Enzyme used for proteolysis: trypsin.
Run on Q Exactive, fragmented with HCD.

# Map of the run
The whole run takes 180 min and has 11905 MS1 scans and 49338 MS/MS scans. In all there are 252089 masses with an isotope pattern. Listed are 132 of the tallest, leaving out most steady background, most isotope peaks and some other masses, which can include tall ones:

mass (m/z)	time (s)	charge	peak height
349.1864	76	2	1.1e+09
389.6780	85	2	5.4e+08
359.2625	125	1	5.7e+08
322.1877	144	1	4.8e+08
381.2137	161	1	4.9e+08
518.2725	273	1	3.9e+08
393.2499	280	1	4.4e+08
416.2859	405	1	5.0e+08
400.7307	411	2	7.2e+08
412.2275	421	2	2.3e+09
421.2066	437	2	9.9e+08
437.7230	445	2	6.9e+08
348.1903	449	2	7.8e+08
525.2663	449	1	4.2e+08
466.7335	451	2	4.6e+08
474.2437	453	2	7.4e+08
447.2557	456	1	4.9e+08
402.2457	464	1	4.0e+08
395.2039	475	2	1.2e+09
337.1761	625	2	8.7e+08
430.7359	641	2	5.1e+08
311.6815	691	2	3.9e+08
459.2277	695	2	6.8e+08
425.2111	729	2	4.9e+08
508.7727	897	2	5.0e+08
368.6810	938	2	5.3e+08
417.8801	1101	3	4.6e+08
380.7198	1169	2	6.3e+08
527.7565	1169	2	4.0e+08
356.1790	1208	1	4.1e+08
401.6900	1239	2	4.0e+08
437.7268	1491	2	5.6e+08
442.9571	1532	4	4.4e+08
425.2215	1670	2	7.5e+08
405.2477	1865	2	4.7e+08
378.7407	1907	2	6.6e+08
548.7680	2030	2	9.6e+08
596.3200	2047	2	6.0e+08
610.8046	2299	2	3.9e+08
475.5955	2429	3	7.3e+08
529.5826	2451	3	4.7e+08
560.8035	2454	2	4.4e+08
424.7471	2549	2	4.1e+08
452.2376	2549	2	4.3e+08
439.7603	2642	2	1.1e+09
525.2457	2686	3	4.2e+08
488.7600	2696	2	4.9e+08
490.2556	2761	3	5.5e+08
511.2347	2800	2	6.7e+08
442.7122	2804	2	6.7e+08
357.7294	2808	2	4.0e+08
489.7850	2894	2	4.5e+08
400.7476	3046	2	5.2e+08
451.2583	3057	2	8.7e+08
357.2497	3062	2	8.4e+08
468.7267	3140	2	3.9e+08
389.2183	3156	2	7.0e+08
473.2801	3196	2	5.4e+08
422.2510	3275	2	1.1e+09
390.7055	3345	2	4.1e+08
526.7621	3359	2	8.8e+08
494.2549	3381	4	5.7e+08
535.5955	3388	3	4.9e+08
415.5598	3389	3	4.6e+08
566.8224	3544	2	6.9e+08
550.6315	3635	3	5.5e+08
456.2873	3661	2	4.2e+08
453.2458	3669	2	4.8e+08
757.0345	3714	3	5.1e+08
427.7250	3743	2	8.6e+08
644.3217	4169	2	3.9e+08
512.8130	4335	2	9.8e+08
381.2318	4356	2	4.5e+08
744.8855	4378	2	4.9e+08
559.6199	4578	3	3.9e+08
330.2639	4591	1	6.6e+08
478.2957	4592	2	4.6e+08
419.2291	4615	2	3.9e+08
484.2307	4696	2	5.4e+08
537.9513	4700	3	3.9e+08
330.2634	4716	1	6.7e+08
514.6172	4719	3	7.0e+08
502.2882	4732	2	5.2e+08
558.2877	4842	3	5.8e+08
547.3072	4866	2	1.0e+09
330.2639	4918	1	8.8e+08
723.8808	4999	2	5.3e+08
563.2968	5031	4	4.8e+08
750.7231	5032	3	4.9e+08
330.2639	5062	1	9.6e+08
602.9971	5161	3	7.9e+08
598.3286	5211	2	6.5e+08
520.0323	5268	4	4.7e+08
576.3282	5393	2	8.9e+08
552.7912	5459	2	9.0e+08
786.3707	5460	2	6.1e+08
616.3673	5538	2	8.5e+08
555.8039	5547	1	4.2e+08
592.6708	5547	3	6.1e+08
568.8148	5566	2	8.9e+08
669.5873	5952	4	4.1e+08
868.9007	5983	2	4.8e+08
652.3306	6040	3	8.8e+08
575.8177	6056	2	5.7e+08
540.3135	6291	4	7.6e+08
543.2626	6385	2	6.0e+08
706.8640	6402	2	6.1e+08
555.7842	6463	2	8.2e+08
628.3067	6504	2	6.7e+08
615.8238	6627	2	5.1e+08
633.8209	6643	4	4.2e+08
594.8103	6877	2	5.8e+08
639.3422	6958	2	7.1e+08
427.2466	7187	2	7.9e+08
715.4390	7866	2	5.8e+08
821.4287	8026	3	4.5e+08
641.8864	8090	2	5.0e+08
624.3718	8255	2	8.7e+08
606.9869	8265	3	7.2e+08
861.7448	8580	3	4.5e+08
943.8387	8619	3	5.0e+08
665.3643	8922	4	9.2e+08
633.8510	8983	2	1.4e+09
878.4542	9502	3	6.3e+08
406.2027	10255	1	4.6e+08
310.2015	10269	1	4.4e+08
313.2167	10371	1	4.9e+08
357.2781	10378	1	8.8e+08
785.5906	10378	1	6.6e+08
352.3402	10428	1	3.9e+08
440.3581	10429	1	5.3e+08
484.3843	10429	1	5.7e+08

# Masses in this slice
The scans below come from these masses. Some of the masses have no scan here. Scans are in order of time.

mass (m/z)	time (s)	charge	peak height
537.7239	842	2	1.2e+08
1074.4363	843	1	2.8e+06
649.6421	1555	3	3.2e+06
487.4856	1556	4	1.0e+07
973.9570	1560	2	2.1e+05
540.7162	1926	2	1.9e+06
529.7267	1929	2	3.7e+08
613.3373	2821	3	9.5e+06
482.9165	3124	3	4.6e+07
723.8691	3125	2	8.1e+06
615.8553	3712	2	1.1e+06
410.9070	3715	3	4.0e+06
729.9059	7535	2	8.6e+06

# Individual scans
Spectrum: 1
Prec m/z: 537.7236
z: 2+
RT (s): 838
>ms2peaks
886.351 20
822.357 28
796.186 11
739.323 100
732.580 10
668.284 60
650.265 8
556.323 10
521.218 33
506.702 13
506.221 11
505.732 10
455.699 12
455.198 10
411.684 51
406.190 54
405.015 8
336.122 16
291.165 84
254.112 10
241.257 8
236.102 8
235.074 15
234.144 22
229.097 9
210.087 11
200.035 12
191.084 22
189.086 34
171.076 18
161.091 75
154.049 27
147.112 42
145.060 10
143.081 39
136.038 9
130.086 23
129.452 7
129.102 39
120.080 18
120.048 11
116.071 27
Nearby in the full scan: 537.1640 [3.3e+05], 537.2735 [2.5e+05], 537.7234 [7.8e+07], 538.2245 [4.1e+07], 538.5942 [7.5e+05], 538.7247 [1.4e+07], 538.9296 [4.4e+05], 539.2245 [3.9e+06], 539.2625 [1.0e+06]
Peak assignments: 147.11 y1 +K, 234.14 y2 +S, 291.17 y3 +G, 406.19 y4 +D, 521.22 y5 +D, 668.28 y6 +F, 739.32 y7 +A, 886.35 y8 +M[+15.9949], 189.09 b2 +TS, 336.12 b3 +M[+15.9949], 129.10 y1-H2O, 130.09 y1-NH3, 822.36 y8-CH4SO, 171.08 b2-H2O, 161.09 a2, 145.06 internal GS, 235.07 internal SM[+15.9949], 120.08 imm. F
Top candidate: TSM[+15.9949]AFDDGSK (prob. 0.99)

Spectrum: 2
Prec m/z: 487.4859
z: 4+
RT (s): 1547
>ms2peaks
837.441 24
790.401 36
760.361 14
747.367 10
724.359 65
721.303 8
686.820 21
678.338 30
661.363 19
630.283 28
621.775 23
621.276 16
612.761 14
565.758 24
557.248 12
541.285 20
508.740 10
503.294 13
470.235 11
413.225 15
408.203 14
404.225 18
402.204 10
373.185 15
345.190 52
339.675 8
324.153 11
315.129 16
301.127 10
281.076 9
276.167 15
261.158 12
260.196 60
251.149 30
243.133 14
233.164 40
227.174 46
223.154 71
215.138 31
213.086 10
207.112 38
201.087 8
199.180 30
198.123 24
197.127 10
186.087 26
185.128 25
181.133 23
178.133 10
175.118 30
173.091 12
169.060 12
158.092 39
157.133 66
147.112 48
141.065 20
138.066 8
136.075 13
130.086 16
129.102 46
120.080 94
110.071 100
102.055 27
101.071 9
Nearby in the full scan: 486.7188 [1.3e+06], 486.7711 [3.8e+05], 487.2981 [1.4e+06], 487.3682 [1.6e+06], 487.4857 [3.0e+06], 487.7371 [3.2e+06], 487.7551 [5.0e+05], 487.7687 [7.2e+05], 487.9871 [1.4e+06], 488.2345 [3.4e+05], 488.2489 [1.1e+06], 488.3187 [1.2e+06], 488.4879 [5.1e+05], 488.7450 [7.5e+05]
Peak assignments: 175.12 y1 +R, 276.17 y2 +T, 413.23 y3 +H, 541.29 y4 +Q, 678.34 y5 +H, 339.68 y5 2+, 408.20 y6 2+ +H, 508.74 y8 2+ +SN, 565.76 y9 2+ +N, 630.28 y10 2+ +E, 686.82 y11 2+ +I, 760.36 y12 2+ +F, 186.09 b2 +NA, 315.13 b3 +E, 557.25 y9-NH3 2+, 621.28 y10-H2O 2+, 621.78 y10-NH3 2+, 169.06 b2-NH3, 158.09 a2, 101.07 imm. Q, 102.06 imm. E, 110.07 imm. H, 120.08 imm. F
Top candidate: NAEIFIENSNHHQHTR (prob. 0.99)

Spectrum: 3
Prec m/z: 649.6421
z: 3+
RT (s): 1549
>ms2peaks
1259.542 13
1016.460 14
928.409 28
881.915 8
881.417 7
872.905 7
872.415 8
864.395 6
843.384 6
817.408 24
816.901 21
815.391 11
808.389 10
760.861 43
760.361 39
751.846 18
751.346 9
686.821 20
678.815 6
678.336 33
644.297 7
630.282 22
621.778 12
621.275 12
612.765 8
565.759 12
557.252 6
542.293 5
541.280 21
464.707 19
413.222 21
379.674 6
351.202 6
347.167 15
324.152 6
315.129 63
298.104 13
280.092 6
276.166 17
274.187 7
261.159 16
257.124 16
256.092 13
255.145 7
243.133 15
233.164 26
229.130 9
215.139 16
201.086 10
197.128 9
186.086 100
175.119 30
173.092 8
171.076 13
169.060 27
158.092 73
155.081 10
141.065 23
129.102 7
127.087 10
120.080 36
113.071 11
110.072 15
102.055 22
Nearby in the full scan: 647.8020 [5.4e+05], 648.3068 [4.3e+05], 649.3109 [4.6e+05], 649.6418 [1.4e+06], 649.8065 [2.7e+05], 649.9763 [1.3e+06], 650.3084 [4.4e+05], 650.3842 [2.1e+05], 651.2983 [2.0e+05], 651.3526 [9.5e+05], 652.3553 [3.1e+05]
The same neutral mass as scan 2, at another charge and at about the same time. Shared peaks include that scan's y2, y3, y4, y5, y9 2+, y10 2+, y11 2+ and y12 2+.
Peak assignments: 175.12 y1 +R, 276.17 y2 +T, 413.22 y3 +H, 541.28 y4 +Q, 678.34 y5 +H, 815.39 y6 +H, 1016.46 y8 +SN, 565.76 y9 2+ +N, 1259.54 y10 +E, 630.28 y10 2+, 686.82 y11 2+ +I, 760.36 y12 2+ +F, 816.90 y13 2+ +I, 881.42 y14 2+ +E, 186.09 b2 +NA, 315.13 b3 +E, 817.41 b7, 557.25 y9-NH3 2+, 621.28 y10-H2O 2+, 621.78 y10-NH3 2+, 751.35 y12-H2O 2+, 751.85 y12-NH3 2+, 808.39 y13-NH3 2+, 872.42 y14-H2O 2+, 872.91 y14-NH3 2+, 169.06 b2-NH3, 298.10 b3-NH3, 158.09 a2, 173.09 internal AE-CO, 201.09 internal AE, 215.14 internal EI-CO, 233.16 internal IF-CO, 243.13 internal EI, 261.16 internal IF, 102.06 imm. E, 110.07 imm. H, 120.08 imm. F, 760.86 y12 2+ isotope, 881.92 y14 2+ isotope
Top candidate: NAEIFIENSNHHQHTR (prob. 0.99)

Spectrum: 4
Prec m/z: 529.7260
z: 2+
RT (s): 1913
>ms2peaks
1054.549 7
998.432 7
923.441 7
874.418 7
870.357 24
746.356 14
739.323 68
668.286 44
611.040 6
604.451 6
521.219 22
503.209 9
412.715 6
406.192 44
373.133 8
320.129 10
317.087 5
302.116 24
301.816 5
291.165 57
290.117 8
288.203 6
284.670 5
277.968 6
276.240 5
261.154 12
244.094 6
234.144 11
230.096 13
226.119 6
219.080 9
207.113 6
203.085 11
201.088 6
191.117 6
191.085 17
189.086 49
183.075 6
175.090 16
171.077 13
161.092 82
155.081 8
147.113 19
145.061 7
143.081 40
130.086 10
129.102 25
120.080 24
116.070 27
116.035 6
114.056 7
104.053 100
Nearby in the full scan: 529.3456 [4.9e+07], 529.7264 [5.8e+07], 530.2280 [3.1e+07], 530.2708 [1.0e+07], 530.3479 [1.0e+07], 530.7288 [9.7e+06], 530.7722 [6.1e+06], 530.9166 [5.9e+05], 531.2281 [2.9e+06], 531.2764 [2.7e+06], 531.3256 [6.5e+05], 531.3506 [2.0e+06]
Relative to scan 1, this peptide measures about 16.00 Da lighter. Shared peaks include that scan's b2, y1, y2, y3, y4, y5, y6 and y7. Moved by the same mass: scan 1's b3 to 320.13, y8 to 870.36.
Peak assignments: 147.11 y1 +K, 234.14 y2 +S, 291.17 y3 +G, 406.19 y4 +D, 521.22 y5 +D, 668.29 y6 +F, 739.32 y7 +A, 870.36 y8 +M, 189.09 b2 +TS, 320.13 b3 +M, 129.10 y1-H2O, 130.09 y1-NH3, 503.21 y5-H2O, 171.08 b2-H2O, 302.12 b3-H2O, 161.09 a2, 145.06 internal GS, 175.09 internal MA-CO, 191.09 internal SM-CO, 203.09 internal MA, 219.08 internal SM, 290.12 internal SMA, 104.05 imm. M, 120.08 imm. F
Top candidate: TSMAFDDGSK (prob. 0.99)

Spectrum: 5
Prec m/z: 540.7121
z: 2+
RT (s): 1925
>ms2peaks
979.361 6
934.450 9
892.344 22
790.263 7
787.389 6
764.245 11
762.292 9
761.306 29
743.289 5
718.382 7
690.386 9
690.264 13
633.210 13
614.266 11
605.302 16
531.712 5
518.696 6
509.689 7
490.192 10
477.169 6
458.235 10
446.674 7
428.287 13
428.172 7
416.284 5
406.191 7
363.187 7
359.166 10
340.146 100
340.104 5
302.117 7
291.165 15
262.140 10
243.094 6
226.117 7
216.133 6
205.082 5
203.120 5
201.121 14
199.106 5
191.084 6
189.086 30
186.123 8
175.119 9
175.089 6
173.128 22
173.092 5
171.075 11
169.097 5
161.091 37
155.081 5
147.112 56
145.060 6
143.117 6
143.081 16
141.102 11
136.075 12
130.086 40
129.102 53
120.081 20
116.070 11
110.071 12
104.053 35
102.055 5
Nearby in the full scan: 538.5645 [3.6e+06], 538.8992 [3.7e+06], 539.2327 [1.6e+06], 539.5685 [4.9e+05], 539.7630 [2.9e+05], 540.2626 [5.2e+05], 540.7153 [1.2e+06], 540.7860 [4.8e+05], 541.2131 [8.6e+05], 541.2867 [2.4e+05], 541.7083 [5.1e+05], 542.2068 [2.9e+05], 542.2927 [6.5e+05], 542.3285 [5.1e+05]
Relative to scan 4, this peptide measures about 21.97 Da heavier. Recurring here: scan 4's b2, y1 and y3. Shifted by that mass: that scan's y4 to 428.17, y6 to 690.26, y7 to 761.31, y8 to 892.34.
Peak assignments: 147.11 y1 +K, 291.17 y3 +GS, 428.17 y4 +D[+21.9819], 690.26 y6 +FD, 761.31 y7 +A, 892.34 y8 +M, 446.67 y8 2+, 490.19 y9 2+ +S, 189.09 b2 +TS, 790.26 b7, 129.10 y1-H2O, 130.09 y1-NH3, 216.13 y2-H2O, 743.29 y7-H2O, 171.08 b2-H2O, 302.12 b3-H2O, 161.09 a2, 531.71 precursor-H2O 2+, 145.06 internal GS, 104.05 imm. M, 120.08 imm. F
Top candidate: TSMAFDDGSK with a sodium ion in place of a proton (+21.982 Da) (unlocalised) (prob. 0.90)

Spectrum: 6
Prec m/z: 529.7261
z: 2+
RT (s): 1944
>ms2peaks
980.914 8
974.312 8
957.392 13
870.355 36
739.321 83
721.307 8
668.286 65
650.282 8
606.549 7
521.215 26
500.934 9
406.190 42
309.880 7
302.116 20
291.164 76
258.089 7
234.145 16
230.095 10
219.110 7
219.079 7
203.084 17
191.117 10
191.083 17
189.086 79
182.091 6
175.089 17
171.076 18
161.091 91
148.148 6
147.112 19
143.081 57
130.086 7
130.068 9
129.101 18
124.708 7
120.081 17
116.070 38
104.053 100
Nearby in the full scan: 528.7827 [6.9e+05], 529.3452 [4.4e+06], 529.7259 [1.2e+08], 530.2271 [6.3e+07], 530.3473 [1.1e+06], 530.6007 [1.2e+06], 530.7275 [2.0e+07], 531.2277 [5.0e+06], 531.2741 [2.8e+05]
Same precursor as scan 4. The peaks in common include that scan's y1, y2, y3, y4, y5, y6, y7 and y8.
Peak assignments: 147.11 y1 +K, 234.15 y2 +S, 291.16 y3 +G, 406.19 y4 +D, 521.22 y5 +D, 668.29 y6 +F, 739.32 y7 +A, 870.36 y8 +M, 957.39 y9 +S, 189.09 b2 +TS, 129.10 y1-H2O, 130.09 y1-NH3, 650.28 y6-H2O, 721.31 y7-H2O, 171.08 b2-H2O, 302.12 b3-H2O, 161.09 a2, 175.09 internal MA-CO, 191.08 internal SM-CO, 191.12 internal AF-CO, 203.08 internal MA, 219.08 internal SM, 219.11 internal AF, 104.05 imm. M, 120.08 imm. F
Top candidate: TSMAFDDGSK (prob. 0.99)

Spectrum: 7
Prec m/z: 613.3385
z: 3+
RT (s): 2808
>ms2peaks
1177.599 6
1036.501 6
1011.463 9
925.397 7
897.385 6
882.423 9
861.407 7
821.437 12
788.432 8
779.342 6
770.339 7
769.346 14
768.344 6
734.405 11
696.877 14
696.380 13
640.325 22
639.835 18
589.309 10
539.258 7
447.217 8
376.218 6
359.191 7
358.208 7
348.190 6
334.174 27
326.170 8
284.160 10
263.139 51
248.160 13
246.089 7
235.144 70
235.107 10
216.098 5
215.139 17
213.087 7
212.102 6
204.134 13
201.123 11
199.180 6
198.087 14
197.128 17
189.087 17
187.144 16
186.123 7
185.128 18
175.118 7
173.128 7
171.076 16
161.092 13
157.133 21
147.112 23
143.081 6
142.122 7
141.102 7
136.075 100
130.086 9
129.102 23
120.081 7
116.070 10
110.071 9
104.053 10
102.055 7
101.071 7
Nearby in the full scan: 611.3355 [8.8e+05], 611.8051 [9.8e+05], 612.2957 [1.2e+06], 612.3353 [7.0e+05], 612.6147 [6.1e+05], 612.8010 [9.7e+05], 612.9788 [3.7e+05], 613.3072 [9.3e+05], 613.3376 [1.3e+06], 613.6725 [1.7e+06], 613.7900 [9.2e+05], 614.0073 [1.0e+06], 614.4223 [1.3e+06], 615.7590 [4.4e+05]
Peak assignments: 147.11 y1 +K, 248.16 y2 +T, 376.22 y3 +Q, 734.41 y7, 821.44 y8 +S, 1177.60 y11 +GNK[+57.0215], 589.31 y11 2+, 639.84 y12 2+ +T, 696.38 y13 2+ +I, 788.43 y15 2+ +AI, 263.14 b2 +VY, 334.17 b3 +A, 129.10 y1-H2O, 130.09 y1-NH3, 116.07 y2-NH3 2+, 358.21 y3-H2O, 359.19 y3-NH3, 235.14 a2, 157.13 internal AI-CO, 173.13 internal TV-CO, 185.13 internal AI, 187.14 internal IT-CO, 197.13 internal IT-H2O, 201.12 internal TV, 215.14 internal IT, 235.11 internal YA, 348.19 internal YAI, 101.07 imm. Q, 136.08 imm. Y, 696.88 y13 2+ isotope
Top candidate: VYAIITGNK[+57.0215]SGTTVQTK (prob. 0.70)

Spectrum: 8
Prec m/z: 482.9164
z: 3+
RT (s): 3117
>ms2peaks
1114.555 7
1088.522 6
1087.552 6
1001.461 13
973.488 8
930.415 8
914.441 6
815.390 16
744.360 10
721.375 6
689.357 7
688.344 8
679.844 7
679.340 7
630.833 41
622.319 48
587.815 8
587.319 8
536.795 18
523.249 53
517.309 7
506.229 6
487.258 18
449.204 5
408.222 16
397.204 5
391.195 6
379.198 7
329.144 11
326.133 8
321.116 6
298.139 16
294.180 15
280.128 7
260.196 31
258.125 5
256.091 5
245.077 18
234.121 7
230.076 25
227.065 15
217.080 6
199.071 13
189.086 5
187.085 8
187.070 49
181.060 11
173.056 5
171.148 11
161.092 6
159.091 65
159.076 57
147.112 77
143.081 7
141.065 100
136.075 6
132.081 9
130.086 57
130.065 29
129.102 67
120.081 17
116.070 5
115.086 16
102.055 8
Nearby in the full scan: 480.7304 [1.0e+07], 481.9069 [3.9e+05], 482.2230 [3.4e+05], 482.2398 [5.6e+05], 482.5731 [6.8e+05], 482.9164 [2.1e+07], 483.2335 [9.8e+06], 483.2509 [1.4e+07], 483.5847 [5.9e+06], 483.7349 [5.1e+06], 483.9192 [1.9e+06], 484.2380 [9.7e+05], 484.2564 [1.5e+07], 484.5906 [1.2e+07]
Peak assignments: 147.11 y1 +K, 260.20 y2 +L, 517.31 y4 +AW, 487.26 y8 2+, 536.80 y9 2+ +V, 587.32 y10 2+ +T, 630.83 y11 2+ +S, 688.34 y12 2+ +D, 187.07 b2 +AD, 744.36 b7, 930.42 b9 +GE, 1001.46 b10 +A, 129.10 y1-H2O, 130.09 y1-NH3, 622.32 y11-NH3 2+, 679.34 y12-H2O 2+, 679.84 y12-NH3 2+, 256.09 b3-H2O, 159.08 a2, 161.09 internal ST-CO, 189.09 internal ST, 102.06 imm. E, 159.09 imm. W
Top candidate: ADSTVNRGEAWLK (prob. 0.99)

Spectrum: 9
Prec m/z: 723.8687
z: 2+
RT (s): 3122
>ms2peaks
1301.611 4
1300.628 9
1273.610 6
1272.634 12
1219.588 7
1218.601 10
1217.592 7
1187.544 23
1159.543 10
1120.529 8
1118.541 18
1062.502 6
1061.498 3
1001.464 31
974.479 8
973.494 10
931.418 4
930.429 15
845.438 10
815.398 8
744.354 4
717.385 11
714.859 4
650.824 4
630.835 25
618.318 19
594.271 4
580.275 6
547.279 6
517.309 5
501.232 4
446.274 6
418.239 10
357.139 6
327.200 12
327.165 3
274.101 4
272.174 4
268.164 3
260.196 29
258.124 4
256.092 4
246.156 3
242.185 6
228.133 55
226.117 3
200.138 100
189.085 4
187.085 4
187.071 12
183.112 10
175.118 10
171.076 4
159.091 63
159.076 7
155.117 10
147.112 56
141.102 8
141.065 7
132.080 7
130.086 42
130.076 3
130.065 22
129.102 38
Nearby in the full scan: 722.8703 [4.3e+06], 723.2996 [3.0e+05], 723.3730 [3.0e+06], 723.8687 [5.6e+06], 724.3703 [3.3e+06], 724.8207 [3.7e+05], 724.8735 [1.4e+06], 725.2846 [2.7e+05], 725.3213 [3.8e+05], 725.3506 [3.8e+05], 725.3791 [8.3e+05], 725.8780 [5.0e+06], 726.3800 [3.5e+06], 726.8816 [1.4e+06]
The same neutral mass as scan 8, at another charge and at about the same time. Recurring here: that scan's b2, b7, b9, b10, y1, y2, y4 and y11 2+.
Peak assignments: 147.11 y1 +K, 260.20 y2 +L, 446.27 y3 +W, 517.31 y4 +A, 630.84 y11 2+, 187.07 b2 +AD, 274.10 b3 +S, 744.35 b7, 930.43 b9 +GE, 1001.46 b10 +A, 501.23 b10 2+, 1187.54 b11 +W, 594.27 b11 2+, 1300.63 b12 +L, 650.82 b12 2+, 129.10 y1-H2O, 130.09 y1-NH3, 242.19 y2-H2O, 256.09 b3-H2O, 357.14 b4-H2O, 159.08 a2, 1159.54 a11, 1272.63 a12, 714.86 precursor-H2O 2+, 171.08 internal ST-H2O, 189.09 internal ST, 258.12 internal AW, 159.09 imm. W
Top candidate: ADSTVNRGEAWLK (prob. 0.99)

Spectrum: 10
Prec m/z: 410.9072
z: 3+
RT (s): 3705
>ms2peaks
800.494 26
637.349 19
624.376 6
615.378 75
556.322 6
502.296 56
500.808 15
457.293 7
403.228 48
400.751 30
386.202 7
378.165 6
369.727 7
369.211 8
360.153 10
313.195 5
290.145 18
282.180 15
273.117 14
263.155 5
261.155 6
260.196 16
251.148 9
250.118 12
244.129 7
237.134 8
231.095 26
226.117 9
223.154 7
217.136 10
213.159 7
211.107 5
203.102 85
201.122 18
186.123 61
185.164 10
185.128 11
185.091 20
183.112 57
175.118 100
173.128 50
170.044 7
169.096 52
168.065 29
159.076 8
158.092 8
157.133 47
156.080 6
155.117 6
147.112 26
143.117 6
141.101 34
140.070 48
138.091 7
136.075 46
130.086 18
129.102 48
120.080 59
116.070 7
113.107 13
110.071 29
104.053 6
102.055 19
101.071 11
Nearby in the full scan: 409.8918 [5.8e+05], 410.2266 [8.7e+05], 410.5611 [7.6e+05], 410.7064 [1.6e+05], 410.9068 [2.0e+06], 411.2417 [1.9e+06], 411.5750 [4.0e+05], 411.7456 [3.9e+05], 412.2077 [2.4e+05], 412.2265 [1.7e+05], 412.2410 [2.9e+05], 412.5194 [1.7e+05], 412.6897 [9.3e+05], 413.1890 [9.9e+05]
Peak assignments: 175.12 y1 +R, 290.15 y2 +D, 403.23 y3 +I, 502.30 y4 +V, 615.38 y5 +L, 800.49 y6 +K[+57.0215], 400.75 y6 2+, 457.29 y7 2+ +L, 500.81 y8 2+ +S, 231.10 b2 +TE, 158.09 y1-NH3, 273.12 y2-NH3, 386.20 y3-NH3, 556.32 y9-H2O 2+, 203.10 a2, 102.06 imm. E
Top candidate: TESLK[+57.0215]LVIDR (prob. 0.90)

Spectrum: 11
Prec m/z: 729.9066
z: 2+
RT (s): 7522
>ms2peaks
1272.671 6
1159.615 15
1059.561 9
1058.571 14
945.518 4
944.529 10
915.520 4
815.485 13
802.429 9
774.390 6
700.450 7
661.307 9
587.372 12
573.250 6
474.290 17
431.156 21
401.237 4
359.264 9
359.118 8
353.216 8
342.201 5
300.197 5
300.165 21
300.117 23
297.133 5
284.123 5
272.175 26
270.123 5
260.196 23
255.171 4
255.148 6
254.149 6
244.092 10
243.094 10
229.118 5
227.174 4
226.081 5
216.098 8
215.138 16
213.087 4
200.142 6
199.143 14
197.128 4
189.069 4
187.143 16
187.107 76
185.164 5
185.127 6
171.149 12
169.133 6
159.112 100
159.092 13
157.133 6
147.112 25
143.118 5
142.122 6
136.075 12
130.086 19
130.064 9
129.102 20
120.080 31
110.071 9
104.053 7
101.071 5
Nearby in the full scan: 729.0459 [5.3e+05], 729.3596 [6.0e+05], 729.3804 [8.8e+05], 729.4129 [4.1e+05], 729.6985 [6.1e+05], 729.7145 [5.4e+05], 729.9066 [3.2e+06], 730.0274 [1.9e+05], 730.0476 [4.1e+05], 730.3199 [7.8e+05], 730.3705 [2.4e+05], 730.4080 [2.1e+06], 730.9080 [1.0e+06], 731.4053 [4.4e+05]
Peak assignments: 147.11 y1 +K, 260.20 y2 +L, 359.26 y3 +V, 474.29 y4 +D, 587.37 y5 +I, 700.45 y6 +I, 815.49 y7 +D, 944.53 y8 +E, 1058.57 y9 +N, 1159.62 y10 +T, 187.11 b2 +SV, 401.24 b4 +LT, 129.10 y1-H2O, 130.09 y1-NH3, 159.11 a2, 187.14 internal LT-CO, 197.13 internal LT-H2O, 215.14 internal LT, 216.10 internal TN, 226.08 internal NE-H2O, 227.17 internal II, 229.12 internal DI, 244.09 internal NE, 342.20 internal DII, 359.12 internal NED
Top candidate: SVLTNEDIIDVLK (prob. 0.99)

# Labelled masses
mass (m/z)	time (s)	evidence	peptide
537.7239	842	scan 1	TSM[+15.9949]AFDDGSK
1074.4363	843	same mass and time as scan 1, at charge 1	TSM[+15.9949]AFDDGSK
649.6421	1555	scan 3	NAEIFIENSNHHQHTR
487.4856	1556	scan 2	NAEIFIENSNHHQHTR
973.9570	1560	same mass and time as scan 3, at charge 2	NAEIFIENSNHHQHTR
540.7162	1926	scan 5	TSMAFDDGSK, carrying a sodium ion in place of a proton (+21.982 Da) at an undetermined site
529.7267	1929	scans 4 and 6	TSMAFDDGSK
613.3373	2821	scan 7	VYAIITGNK[+57.0215]SGTTVQTK (uncertain)
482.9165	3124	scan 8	ADSTVNRGEAWLK
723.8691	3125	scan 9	ADSTVNRGEAWLK
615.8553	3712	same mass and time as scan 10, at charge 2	TESLK[+57.0215]LVIDR
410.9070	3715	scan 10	TESLK[+57.0215]LVIDR
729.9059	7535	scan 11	SVLTNEDIIDVLK